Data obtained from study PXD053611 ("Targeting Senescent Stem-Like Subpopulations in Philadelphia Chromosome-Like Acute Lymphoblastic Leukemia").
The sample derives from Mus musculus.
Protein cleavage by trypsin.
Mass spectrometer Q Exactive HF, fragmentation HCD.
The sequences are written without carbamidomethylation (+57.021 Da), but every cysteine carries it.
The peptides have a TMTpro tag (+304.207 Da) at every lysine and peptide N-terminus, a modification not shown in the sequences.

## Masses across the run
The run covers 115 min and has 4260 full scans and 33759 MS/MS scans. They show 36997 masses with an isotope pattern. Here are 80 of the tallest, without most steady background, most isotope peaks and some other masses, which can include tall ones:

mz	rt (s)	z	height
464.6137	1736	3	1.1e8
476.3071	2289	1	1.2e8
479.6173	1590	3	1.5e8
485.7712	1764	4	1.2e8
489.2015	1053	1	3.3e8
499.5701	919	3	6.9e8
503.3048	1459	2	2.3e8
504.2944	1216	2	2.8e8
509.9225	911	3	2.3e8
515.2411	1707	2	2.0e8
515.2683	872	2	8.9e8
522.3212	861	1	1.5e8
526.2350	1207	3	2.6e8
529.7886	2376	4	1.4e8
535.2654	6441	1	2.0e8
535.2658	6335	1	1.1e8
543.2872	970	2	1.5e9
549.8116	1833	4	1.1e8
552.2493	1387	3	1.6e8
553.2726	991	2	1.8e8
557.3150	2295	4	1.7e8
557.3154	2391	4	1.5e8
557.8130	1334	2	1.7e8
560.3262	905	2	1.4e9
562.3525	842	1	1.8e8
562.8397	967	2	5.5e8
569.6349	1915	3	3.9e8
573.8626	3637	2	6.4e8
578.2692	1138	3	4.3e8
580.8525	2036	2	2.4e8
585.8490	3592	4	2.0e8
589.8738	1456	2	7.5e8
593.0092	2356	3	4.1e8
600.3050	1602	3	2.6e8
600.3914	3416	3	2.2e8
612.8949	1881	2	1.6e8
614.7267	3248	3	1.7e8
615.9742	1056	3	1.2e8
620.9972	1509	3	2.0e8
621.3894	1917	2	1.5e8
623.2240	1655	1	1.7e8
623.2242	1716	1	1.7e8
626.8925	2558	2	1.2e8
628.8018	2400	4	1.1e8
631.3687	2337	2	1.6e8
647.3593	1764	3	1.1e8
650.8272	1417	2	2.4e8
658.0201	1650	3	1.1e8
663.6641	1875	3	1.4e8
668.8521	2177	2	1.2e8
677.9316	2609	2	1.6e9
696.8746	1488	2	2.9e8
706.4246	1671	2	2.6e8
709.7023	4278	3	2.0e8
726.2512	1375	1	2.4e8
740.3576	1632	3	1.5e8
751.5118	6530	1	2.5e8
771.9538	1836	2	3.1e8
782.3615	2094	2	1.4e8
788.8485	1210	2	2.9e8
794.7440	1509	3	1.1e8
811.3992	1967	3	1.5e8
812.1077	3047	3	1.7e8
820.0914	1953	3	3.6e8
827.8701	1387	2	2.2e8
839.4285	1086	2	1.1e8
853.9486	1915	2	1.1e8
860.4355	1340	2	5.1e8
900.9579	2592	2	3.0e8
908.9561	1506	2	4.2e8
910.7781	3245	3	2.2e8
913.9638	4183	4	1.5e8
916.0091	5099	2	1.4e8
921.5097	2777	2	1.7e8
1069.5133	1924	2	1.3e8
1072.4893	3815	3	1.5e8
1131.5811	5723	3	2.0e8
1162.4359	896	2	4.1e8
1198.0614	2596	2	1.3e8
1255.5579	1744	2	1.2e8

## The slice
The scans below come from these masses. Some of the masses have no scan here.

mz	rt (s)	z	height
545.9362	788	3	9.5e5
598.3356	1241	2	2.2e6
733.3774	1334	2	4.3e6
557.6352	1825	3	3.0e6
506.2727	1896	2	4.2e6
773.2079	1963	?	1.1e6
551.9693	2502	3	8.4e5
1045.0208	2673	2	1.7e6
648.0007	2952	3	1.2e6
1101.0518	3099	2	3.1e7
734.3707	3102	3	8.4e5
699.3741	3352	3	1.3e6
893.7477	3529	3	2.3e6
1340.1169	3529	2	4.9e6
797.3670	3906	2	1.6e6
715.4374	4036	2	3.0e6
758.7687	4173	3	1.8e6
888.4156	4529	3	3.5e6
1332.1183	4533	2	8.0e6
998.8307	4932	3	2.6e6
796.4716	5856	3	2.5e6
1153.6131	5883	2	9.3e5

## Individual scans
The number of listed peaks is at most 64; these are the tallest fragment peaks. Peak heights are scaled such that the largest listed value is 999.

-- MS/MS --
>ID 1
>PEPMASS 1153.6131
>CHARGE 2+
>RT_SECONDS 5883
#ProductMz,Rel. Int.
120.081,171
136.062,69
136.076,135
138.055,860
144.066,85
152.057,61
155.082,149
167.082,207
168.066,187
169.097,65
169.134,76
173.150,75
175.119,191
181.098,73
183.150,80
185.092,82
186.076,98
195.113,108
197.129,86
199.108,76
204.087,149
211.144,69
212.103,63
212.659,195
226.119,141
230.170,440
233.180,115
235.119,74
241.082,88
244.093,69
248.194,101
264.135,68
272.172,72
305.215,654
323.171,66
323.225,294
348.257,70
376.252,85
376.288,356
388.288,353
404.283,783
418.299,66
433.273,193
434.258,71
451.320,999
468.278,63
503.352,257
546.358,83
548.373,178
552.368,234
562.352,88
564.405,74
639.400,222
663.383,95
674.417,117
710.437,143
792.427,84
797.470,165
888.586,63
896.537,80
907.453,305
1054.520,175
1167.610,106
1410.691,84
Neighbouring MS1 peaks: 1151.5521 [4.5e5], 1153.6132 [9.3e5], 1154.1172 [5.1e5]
Rank 1: VVCEDFLQDVSASTK
P(correct): 0.99
Lower-ranked matches: none found
Matched peaks: 451.320 y1, 404.283 b1, 305.215 intact tag, 376.288 a1, 907.453 b5, 503.352 b2, 552.368 y2, 639.400 y3, 1054.520 b6, 120.081 imm(F), 797.470 y5, 710.437 y4, 1167.610 b7, 663.383 b3, 792.427 b4, 1410.691 b9, 896.537 y6

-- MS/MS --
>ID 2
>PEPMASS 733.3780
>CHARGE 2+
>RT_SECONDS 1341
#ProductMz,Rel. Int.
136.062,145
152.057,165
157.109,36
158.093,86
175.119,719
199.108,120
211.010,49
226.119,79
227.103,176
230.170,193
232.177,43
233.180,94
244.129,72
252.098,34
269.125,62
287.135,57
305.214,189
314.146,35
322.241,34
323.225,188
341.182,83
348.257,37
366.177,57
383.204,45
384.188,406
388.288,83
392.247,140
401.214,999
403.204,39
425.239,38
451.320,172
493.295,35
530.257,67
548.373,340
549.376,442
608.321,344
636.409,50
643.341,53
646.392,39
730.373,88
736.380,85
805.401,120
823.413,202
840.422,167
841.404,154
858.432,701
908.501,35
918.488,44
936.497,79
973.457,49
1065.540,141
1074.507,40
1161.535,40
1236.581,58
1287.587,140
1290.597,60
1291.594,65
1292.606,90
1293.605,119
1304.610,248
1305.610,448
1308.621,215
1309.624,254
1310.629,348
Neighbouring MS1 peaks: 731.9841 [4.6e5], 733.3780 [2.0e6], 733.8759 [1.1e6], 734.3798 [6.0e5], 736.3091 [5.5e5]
Rank 1: STDQSLEPER
P(correct): 0.99
Lower-ranked matches: none found
Matched peaks: 401.214 y3, 175.119 y1, 858.432 y7, 384.188 y3-NH3, 608.321 b3, 823.413 b5, 305.214 intact tag, 227.103 int. EP, 840.422 y7-H2O, 841.404 y7-NH3, 1065.540 b7, 392.247 b1, 805.401 b5-H2O, 199.108 int. EP-CO, 730.373 y6, 158.093 y1-NH3, 736.380 b4, 936.497 b6, 530.257 y4, 287.135 y2-NH3, 643.341 y5, 973.457 y8, 383.204 y3-H2O, 918.488 b6-H2O, 1074.507 y9, 157.109 y1-H2O, 908.501 a6, 493.295 b2

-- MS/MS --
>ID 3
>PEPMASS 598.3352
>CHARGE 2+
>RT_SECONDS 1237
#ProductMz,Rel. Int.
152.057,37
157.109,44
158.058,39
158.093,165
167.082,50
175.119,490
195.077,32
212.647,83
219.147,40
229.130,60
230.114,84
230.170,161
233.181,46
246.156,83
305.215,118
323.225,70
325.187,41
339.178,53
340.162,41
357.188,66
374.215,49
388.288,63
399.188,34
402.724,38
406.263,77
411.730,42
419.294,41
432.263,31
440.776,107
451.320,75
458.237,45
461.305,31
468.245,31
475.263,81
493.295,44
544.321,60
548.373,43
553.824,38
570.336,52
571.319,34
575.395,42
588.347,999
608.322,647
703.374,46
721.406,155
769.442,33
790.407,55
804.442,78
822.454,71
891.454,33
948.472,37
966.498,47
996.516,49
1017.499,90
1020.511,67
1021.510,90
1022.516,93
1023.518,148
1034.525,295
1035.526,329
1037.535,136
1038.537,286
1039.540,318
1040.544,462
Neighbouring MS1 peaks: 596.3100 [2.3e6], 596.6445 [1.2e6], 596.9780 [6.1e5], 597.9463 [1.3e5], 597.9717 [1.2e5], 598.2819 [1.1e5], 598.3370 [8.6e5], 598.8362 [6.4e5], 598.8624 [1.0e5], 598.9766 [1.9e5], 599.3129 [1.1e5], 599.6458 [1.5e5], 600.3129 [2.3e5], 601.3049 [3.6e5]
Rank 1: TSDITQAR
P(correct): 0.99
Lower-ranked matches: none found
Matched peaks: 588.347 y5, 608.322 b3, 175.119 y1, 158.093 y1-NH3, 721.406 b4, 305.215 intact tag, 230.114 int. TQ, 246.156 y2, 475.263 y4, 804.442 b5-H2O, 406.263 b1, 822.454 b5, 357.188 y3-NH3, 229.130 y2-NH3, 790.407 y7, 570.336 y5-H2O, 374.215 y3, 703.374 y6, 458.237 y4-NH3, 157.109 y1-H2O, 493.295 b2, 571.319 y5-NH3

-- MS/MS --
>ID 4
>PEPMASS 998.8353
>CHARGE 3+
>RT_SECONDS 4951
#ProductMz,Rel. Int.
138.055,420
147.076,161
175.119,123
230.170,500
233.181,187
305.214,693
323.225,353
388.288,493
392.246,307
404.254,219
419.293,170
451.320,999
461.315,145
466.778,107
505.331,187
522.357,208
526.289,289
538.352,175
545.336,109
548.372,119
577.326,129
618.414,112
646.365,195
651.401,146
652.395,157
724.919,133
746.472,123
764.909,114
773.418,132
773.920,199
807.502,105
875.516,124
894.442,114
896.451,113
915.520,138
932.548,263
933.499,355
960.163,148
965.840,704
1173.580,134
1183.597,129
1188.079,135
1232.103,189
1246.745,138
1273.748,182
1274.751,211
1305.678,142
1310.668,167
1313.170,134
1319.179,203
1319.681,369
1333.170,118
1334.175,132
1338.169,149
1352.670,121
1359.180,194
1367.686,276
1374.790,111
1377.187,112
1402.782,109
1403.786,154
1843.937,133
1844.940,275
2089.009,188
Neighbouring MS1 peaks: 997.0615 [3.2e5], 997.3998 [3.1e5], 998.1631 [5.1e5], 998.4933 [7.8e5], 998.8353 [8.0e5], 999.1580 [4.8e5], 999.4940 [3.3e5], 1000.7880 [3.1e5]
Rank 1: SIRVDGNDVFAVY(+79.97)NAT(+79.97)KEAR as its M+1 isotope
P(correct): 0.60
Lower-ranked matches: anything else, probability 0.40
Matched peaks: 965.840 p-H3PO4^3+, 305.214 intact tag, 392.246 b1, 932.548 b6, 404.254 y4^2+, 2089.009 b16-H3PO4, 505.331 b2, 915.520 b6-NH3, 175.119 y1, 466.778 b6^2+, 807.502 y4

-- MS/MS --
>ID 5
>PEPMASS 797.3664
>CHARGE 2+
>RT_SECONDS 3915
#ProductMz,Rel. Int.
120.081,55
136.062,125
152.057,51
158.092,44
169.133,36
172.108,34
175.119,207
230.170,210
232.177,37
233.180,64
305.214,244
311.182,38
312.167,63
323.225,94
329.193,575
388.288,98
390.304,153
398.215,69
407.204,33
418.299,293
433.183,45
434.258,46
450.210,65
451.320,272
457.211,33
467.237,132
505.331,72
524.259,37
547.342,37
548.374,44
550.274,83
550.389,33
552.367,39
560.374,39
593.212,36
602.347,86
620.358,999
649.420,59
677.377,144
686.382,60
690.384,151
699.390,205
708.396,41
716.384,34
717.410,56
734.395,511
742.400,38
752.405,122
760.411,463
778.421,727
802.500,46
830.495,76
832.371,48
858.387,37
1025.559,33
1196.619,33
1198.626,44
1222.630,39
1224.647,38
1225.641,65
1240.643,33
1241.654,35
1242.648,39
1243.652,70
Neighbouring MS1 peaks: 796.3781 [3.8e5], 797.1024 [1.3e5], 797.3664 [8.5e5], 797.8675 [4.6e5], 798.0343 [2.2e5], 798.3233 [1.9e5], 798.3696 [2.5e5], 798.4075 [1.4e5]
Rank 1: ISDPLTS(+79.97)S(+79.97)PGR
P(correct): 0.70
Lower-ranked matches: ISDPLT(+79.97)SS(+79.97)PGR, probability 0.30
Matched peaks (first sequence): 620.358 b3, 329.193 y3, 418.299 b1, 305.214 intact tag, 175.119 y1, 390.304 a1, 602.347 b3-H2O, 830.495 b5, 505.331 b2, 398.215 y4-H3PO4, 312.167 y3-NH3, 717.410 b4, 802.500 a5, 158.092 y1-NH3, 311.182 y3-H2O

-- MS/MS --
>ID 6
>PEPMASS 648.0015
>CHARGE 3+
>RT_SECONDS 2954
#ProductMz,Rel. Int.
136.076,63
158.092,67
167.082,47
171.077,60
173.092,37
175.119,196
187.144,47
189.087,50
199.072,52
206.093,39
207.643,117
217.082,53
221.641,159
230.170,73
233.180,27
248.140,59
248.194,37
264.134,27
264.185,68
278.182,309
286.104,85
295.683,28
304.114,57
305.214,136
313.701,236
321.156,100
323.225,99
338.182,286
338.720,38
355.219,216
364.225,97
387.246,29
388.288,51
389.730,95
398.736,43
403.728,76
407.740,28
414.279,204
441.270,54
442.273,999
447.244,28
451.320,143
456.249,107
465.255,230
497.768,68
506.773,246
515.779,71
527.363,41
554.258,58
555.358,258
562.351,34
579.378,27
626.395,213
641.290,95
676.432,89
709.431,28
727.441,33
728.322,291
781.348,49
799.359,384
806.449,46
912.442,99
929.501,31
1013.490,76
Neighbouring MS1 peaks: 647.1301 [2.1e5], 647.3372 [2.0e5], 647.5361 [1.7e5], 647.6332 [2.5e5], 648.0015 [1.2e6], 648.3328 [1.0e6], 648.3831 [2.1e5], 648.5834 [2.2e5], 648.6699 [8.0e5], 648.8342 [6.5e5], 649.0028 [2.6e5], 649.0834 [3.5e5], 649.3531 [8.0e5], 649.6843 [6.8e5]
Rank 1: HLATSDTLASSSEYR
P(correct): 0.99
Lower-ranked matches: none found
Matched peaks: 442.273 b1, 799.359 y7, 278.182 b2^2+, 728.322 y6, 338.182 y2, 555.358 b2, 506.773 b7-H2O^2+, 313.701 b3^2+, 465.255 b6^2+, 355.219 b4-H2O^2+, 626.395 b3, 414.279 a1, 175.119 y1, 221.641 b1^2+, 305.214 intact tag, 456.249 b6-H2O^2+, 321.156 y2-NH3, 912.442 y8, 364.225 b4^2+, 641.290 y5, 286.104 int. TSD-H2O, 1013.490 y9, 515.779 b7^2+, 158.092 y1-NH3, 136.076 imm(Y), 171.077 int. TS-H2O, 554.258 y4, 304.114 int. TSD, 217.082 int. DT, 199.072 int. DT-H2O, 189.087 int. TS, 781.348 y7-H2O, 398.736 b5-H2O^2+, 527.363 a2, 173.092 int. AT, 727.441 b4, 929.501 b6, 709.431 b4-H2O, 407.740 b5^2+

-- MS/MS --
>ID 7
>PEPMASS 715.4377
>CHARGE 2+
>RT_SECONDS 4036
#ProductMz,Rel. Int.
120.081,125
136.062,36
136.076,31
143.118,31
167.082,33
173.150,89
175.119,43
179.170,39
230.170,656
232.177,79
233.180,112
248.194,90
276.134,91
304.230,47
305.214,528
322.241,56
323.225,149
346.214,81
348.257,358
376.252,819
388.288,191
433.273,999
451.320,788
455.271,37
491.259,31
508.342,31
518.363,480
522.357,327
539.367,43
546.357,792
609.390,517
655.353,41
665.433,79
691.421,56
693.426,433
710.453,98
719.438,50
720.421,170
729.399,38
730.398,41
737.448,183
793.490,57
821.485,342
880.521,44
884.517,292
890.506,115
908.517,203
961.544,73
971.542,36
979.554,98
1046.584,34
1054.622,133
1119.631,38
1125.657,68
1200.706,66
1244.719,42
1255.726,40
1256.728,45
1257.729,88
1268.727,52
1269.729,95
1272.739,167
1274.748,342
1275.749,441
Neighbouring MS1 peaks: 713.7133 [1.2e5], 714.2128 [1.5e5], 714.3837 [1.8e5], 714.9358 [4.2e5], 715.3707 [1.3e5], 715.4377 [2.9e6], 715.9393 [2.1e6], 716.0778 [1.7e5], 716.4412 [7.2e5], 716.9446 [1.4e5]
Rank 1: AGIFQSAK
P(correct): 0.99
Lower-ranked matches: none found
Matched peaks: 433.273 b2, 376.252 b1, 546.357 b3, 451.320 y1, 305.214 intact tag, 609.390 y3, 518.363 a3, 693.426 b4, 348.257 a1, 821.485 b5, 522.357 y2, 884.517 y5, 908.517 b6, 737.448 y4, 720.421 y4-NH3, 1054.622 y7, 120.081 imm(F), 890.506 b6-H2O, 979.554 b7, 276.134 int. FQ, 665.433 a4, 961.544 b7-H2O, 793.490 a5, 719.438 y4-H2O, 880.521 a6

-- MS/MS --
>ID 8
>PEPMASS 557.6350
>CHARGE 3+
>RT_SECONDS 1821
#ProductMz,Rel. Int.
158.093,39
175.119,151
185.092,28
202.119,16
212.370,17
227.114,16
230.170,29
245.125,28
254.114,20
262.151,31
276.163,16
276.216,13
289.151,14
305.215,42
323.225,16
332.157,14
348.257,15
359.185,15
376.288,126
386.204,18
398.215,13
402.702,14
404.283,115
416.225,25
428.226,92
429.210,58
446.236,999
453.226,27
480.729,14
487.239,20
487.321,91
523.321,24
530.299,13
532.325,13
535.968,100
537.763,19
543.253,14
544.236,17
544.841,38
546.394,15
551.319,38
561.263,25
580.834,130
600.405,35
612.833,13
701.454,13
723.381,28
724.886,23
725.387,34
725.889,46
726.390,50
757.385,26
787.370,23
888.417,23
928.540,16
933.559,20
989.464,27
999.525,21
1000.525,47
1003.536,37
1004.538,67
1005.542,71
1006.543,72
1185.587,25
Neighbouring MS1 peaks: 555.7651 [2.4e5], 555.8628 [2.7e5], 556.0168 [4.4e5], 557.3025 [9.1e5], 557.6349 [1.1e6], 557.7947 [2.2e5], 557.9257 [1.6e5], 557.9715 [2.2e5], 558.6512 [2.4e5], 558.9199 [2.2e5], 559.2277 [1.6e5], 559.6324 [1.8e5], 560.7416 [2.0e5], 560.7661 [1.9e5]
Rank 1: VM(+15.99)ITTSRDPSSR as its M+1 isotope
P(correct): 0.99
Lower-ranked matches: none found
Matched peaks: 446.236 y4, 175.119 y1, 376.288 a1, 404.283 b1, 535.968 p-CH4SO^3+, 428.226 y4-H2O, 487.321 b2-CH4SO, 429.210 y4-NH3, 305.215 intact tag, 158.093 y1-NH3, 551.319 b2, 600.405 b3-CH4SO, 262.151 y2, 245.125 y2-NH3, 185.092 int. PS, 453.226 y8^2+, 989.464 y9-NH3, 561.263 y5, 523.321 a2, 888.417 y8-NH3, 787.370 y7-NH3, 544.236 y5-NH3, 359.185 y6^2+, 402.702 y7^2+, 543.253 y5-H2O, 332.157 y3-NH3, 612.833 b8^2+, 701.454 b4-CH4SO

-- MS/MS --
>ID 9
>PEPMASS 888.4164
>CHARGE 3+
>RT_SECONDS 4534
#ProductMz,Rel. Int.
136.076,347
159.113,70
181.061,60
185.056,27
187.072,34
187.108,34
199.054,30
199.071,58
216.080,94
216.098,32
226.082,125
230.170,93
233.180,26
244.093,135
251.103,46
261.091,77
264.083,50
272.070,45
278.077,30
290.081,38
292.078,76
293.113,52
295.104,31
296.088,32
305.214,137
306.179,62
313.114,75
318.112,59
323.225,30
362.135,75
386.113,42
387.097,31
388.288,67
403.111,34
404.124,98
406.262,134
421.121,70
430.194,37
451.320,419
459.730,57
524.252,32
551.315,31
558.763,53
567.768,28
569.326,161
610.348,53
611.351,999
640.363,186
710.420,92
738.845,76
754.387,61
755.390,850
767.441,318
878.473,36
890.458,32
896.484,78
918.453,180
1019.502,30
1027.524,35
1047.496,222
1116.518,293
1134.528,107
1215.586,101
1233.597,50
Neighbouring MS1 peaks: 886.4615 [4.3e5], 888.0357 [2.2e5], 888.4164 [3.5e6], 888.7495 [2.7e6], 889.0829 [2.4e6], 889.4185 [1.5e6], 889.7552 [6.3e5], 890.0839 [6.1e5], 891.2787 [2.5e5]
Rank 1: TYADYESVNECMEGVCK
P(correct): 0.99
Lower-ranked matches: none found
Matched peaks: 611.351 y2, 755.390 b4, 451.320 y1, 136.076 imm(Y), 767.441 y4, 1116.518 b7-H2O, 1047.496 b6, 640.363 b3, 918.453 b5, 569.326 b2, 305.214 intact tag, 244.093 int. NE, 406.262 b1, 226.082 int. NE-H2O, 1134.528 b7, 1215.586 b8-H2O, 404.124 int. NEC, 710.420 y3, 896.484 y5, 261.091 int. ME, 292.078 int. CM, 159.113 int. SV-CO, 421.121 int. ECM, 306.179 y2^2+, 318.112 int. MEG, 293.113 int. YE, 264.083 int. CM-CO, 1233.597 b8, 272.070 int. EC-H2O, 386.113 int. NEC-H2O, 290.081 int. EC, 430.194 int. ESVN, 878.473 y5-H2O, 1027.524 y6, 187.108 int. SV, 403.111 int. ECM-H2O, 187.072 int. AD, 216.098 int. NE-CO, 890.458 a5, 551.315 b2-H2O, 1019.502 a6

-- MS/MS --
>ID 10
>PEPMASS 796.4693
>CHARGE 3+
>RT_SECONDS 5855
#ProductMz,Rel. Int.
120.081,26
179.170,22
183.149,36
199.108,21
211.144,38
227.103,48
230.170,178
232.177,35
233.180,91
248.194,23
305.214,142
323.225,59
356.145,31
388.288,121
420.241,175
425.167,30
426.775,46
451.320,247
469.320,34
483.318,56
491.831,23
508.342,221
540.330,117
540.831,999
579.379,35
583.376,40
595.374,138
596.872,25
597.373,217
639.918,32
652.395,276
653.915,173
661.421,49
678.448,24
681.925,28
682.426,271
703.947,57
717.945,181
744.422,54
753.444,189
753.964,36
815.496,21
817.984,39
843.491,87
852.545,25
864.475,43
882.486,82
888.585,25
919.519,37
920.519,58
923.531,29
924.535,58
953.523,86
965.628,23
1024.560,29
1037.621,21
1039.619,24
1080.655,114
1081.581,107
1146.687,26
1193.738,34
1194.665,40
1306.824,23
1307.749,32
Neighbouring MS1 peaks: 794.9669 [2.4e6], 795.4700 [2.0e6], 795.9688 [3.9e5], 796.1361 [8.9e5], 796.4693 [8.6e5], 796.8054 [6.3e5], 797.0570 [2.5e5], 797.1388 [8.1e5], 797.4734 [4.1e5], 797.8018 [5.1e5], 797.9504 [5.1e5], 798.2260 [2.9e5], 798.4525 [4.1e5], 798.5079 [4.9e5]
Rank 1: DKLDILGAAETGSGK
P(correct): 0.99
Lower-ranked matches: none found
Matched peaks: 540.831 b4^2+, 652.395 y4, 682.426 b7^2+, 451.320 y1, 508.342 y2, 597.373 b5^2+, 753.444 y5, 717.945 b8^2+, 420.241 b1, 653.915 b6^2+, 305.214 intact tag, 595.374 y3, 1080.655 b4, 1081.581 y9, 953.523 y7, 882.486 y6, 483.318 b3^2+, 661.421 int. KLD, 426.775 b2^2+, 864.475 y6-H2O, 1194.665 y10, 817.984 b10^2+, 1193.738 b5, 1307.749 y11, 1024.560 y8, 852.545 b2, 965.628 b3, 1306.824 b6

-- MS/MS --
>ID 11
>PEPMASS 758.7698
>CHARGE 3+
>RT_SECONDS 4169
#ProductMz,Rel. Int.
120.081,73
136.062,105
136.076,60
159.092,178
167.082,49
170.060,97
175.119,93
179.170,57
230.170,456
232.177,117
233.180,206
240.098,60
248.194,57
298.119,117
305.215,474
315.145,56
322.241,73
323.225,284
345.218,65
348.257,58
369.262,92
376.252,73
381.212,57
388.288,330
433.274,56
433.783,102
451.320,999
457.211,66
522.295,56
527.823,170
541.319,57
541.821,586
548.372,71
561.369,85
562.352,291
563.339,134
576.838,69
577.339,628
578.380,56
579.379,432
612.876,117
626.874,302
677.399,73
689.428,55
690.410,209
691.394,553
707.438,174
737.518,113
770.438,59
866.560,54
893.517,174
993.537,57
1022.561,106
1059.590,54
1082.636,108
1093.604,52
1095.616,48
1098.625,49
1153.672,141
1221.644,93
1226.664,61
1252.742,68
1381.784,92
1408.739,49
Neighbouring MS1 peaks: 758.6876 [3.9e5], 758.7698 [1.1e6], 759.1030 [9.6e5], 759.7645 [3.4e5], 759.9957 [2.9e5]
Rank 1: KESEAVEWQQK
P(correct): 0.99
Lower-ranked matches: none found
Matched peaks: 451.320 y1, 577.339 b5^2+, 541.821 b4^2+, 691.394 b7^2+, 305.215 intact tag, 579.379 y2, 626.874 b6^2+, 562.352 y2-NH3, 690.410 y3-NH3, 159.092 imm(W), 707.438 y3, 893.517 y4, 1153.672 b5, 737.518 b1, 1082.636 b4, 1022.561 y5, 433.783 b2^2+, 369.262 b1^2+, 1381.784 b7, 561.369 y2-H2O, 1252.742 b6, 315.145 int. WQ, 689.428 y3-H2O, 866.560 b2, 1408.739 y9

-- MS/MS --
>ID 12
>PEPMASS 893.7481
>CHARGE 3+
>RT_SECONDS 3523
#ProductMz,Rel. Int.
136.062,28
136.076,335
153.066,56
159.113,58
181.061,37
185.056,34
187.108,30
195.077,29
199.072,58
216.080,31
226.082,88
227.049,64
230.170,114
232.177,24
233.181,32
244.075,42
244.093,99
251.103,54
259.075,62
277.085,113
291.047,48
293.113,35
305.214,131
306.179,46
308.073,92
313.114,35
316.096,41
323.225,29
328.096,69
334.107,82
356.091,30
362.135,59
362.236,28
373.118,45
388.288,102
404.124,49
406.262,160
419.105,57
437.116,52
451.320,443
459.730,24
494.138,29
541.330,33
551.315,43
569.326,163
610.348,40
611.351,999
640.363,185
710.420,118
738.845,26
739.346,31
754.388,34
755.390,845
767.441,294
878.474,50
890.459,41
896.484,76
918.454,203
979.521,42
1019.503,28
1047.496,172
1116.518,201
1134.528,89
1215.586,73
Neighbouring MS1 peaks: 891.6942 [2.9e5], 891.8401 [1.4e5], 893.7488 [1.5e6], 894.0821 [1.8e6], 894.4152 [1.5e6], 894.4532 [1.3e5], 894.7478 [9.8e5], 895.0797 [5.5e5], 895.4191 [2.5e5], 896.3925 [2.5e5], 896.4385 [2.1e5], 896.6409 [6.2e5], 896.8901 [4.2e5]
Compared with scan 9, this peptide measures about 16.00 Da heavier. Shared peaks include scan 9's b6, b7, y1, y2, y2^2+, y3, y4 and y5.
Rank 1: TYADYESVNECM(+15.99)EGVCK
P(correct): 0.99
Lower-ranked matches: none found
Matched peaks: 611.351 y2, 755.390 b4, 451.320 y1, 136.076 imm(Y), 767.441 y4, 918.454 b5, 1116.518 b7-H2O, 640.363 b3, 1047.496 b6, 569.326 b2, 406.262 b1, 305.214 intact tag, 710.420 y3, 277.085 int. M(+15.99)E, 244.093 int. NE, 308.073 int. CM(+15.99), 1134.528 b7, 226.082 int. NE-H2O, 334.107 int. M(+15.99)EG, 896.484 y5, 1215.586 b8-H2O, 259.075 int. M(+15.99)E-H2O, 159.113 int. SV-CO, 419.105 int. ECM(+15.99)-H2O, 437.116 int. ECM(+15.99), 878.474 y5-H2O, 404.124 int. NEC, 306.179 y2^2+, 551.315 b2-H2O, 979.521 y6-CH4SO, 890.459 a5, 316.096 int. M(+15.99)EG-H2O, 293.113 int. YE, 541.330 a2, 187.108 int. SV, 494.138 int. CM(+15.99)EG, 1019.503 a6

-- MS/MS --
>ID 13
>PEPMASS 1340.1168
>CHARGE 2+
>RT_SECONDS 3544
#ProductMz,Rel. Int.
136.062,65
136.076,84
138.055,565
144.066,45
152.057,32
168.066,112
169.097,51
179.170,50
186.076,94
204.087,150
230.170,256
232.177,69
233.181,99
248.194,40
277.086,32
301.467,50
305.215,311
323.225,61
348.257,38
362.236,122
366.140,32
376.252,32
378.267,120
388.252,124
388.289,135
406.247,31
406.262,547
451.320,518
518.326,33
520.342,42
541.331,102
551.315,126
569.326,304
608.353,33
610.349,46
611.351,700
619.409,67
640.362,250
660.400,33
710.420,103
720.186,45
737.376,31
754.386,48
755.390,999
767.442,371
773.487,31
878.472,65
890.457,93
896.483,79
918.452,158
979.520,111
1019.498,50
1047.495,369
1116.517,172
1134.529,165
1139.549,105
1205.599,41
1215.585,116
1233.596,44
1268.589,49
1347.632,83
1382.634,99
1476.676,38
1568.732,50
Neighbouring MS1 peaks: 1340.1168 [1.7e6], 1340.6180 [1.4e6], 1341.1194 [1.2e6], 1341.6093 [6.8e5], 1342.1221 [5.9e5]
The same neutral mass as scan 12, in a different charge state and at about the same time. Recurring here: that scan's b5, b6, b7, y1, y2, y3, y4 and y5.
Rank 1: TYADYESVNECM(+15.99)EGVCK
P(correct): 0.99
Lower-ranked matches: none found
Matched peaks: 755.390 b4, 611.351 y2, 406.262 b1, 451.320 y1, 767.442 y4, 1047.495 b6, 305.215 intact tag, 569.326 b2, 640.362 b3, 1116.517 b7-H2O, 1134.529 b7, 918.452 b5, 551.315 b2-H2O, 378.267 a1, 1215.585 b8-H2O, 979.520 y6-CH4SO, 1139.549 y7-CH4SO, 710.420 y3, 541.331 a2, 1382.634 y9-CH4SO, 890.457 a5, 136.076 imm(Y), 1347.632 b9, 896.483 y5, 878.472 y5-H2O, 1568.732 y11-CH4SO, 1019.498 a6, 1268.589 y8-CH4SO, 1233.596 b8, 1205.599 a8, 1476.676 b10, 277.086 int. M(+15.99)E, 737.376 b4-H2O

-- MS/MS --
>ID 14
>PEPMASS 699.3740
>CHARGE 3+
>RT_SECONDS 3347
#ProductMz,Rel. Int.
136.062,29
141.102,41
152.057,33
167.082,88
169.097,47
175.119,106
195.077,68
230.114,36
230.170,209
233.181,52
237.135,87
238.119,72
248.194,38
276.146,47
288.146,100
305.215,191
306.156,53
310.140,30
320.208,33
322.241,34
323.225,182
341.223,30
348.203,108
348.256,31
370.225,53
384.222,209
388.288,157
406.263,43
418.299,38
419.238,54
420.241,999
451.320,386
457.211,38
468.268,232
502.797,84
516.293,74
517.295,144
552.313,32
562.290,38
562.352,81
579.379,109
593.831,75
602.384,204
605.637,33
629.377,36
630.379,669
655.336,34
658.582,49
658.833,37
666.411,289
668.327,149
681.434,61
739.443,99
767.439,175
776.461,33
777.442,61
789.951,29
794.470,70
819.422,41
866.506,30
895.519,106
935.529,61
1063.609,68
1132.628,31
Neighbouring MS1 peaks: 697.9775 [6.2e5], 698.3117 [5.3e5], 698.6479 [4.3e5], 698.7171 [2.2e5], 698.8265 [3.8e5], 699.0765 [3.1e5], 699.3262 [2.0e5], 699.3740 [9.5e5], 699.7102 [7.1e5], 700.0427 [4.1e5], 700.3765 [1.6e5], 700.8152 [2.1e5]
Rank 1: DPLHVS(+79.97)PATQSQK
P(correct): 0.99
Lower-ranked matches: none found
Matched peaks: 420.241 b1, 630.379 b3, 451.320 y1, 666.411 y3, 468.268 b6-H3PO4^2+, 384.222 b4^2+, 602.384 a3, 305.215 intact tag, 767.439 b4, 517.295 b2, 579.379 y2, 348.203 int. PLH, 895.519 y5, 739.443 a4, 237.135 int. HV, 562.352 y2-NH3, 794.470 y4, 1063.609 y7, 777.442 y4-NH3, 935.529 b6-H3PO4, 169.097 int. PA, 141.102 int. PA-CO, 230.114 int. TQ, 776.461 y4-H2O, 552.313 b8-H3PO4^2+, 1132.628 y8-H3PO4, 866.506 b5, 789.951 y12-H3PO4^2+

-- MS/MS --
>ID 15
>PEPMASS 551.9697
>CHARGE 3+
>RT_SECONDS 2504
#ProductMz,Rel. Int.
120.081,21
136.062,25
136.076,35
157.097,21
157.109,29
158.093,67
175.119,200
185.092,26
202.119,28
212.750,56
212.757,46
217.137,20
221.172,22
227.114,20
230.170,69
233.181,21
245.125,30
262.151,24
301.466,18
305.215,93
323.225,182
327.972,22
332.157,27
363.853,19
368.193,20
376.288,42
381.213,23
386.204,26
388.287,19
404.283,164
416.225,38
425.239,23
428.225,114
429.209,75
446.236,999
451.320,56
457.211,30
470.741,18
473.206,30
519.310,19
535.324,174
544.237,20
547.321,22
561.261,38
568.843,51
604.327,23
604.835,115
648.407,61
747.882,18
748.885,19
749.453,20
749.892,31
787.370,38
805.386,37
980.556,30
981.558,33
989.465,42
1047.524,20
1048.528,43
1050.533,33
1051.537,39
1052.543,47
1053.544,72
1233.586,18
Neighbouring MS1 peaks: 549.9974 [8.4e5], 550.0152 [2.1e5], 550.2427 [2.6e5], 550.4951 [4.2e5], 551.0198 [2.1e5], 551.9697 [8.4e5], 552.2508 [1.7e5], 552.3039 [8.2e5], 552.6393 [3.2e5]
Rank 1: VMITTSRDPSSR
P(correct): 0.99
Lower-ranked matches: none found
Matched peaks: 446.236 y4, 175.119 y1, 535.324 b2, 404.283 b1, 604.835 b8^2+, 428.225 y4-H2O, 305.215 intact tag, 429.209 y4-NH3, 158.093 y1-NH3, 648.407 b3, 376.288 a1, 989.465 y9-NH3, 787.370 y7-NH3, 561.261 y5, 245.125 y2-NH3, 157.109 y1-H2O, 332.157 y3-NH3, 185.092 int. PS, 262.151 y2, 547.321 b7^2+, 157.097 int. PS-CO, 749.453 b4, 544.237 y5-NH3, 1233.586 y11-NH3

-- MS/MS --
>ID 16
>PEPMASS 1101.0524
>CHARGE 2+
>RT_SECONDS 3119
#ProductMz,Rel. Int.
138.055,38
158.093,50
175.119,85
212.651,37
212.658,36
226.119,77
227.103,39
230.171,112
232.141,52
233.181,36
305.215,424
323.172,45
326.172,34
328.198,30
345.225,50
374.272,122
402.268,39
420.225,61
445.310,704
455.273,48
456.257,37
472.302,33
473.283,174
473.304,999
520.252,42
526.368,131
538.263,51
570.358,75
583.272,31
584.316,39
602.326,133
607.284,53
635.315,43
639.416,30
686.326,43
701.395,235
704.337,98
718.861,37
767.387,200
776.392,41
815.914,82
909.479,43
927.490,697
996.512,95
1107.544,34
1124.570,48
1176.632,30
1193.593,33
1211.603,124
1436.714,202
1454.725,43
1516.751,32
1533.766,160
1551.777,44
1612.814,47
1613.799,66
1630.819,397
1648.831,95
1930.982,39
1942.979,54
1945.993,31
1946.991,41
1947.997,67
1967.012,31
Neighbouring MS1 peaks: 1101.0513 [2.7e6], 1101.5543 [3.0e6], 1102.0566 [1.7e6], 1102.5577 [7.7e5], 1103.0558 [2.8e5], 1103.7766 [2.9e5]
Rank 1: PAPPPQSQS(+79.97)PEVEQLGR
P(correct): 0.98
Lower-ranked matches: none found
Matched peaks: 473.304 b2, 445.310 a2, 927.490 y8, 305.215 intact tag, 701.395 y6, 1436.714 y13-H3PO4, 767.387 y14-H3PO4^2+, 473.283 y4, 1533.766 y14-H3PO4, 602.326 y5, 1211.603 y11-H3PO4, 374.272 a1, 996.512 y9-H3PO4, 175.119 y1, 815.914 y15-H3PO4^2+, 226.119 int. PQ, 570.358 b3, 420.225 int. PPPQ, 232.141 y2, 538.263 int. PPQSQ, 345.225 y3, 158.093 y1-NH3, 1124.570 y10-H3PO4, 455.273 y4-H2O, 323.172 int. PPQ, 909.479 y8-H2O, 635.315 int. PPPQSQ, 584.316 y5-H2O, 402.268 b1, 227.103 int. PE, 718.861 y13-H3PO4^2+, 456.257 y4-NH3, 326.172 int. PEV, 583.272 int. PEVEQ, 1176.632 b9-H3PO4, 328.198 y3-NH3

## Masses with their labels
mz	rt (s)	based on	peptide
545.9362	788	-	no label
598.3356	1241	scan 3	TSDITQAR
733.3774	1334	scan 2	STDQSLEPER
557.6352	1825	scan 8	VM(+15.99)ITTSRDPSSR as its M+1 isotope
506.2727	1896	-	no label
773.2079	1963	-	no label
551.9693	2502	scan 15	VMITTSRDPSSR
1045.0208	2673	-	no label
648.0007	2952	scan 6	HLATSDTLASSSEYR
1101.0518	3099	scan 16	PAPPPQSQS(+79.97)PEVEQLGR
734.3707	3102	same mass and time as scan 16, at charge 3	PAPPPQSQS(+79.97)PEVEQLGR
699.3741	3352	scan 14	DPLHVS(+79.97)PATQSQK
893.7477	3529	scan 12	TYADYESVNECM(+15.99)EGVCK
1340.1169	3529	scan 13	TYADYESVNECM(+15.99)EGVCK
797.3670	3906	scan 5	ISDPLTS(+79.97)S(+79.97)PGR (site uncertain)
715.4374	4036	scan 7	AGIFQSAK
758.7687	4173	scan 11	KESEAVEWQQK
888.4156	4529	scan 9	TYADYESVNECMEGVCK
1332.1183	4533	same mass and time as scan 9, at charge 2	TYADYESVNECMEGVCK
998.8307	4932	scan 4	SIRVDGNDVFAVY(+79.97)NAT(+79.97)KEAR as its M+1 isotope (uncertain)
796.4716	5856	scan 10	DKLDILGAAETGSGK
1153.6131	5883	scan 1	VVCEDFLQDVSASTK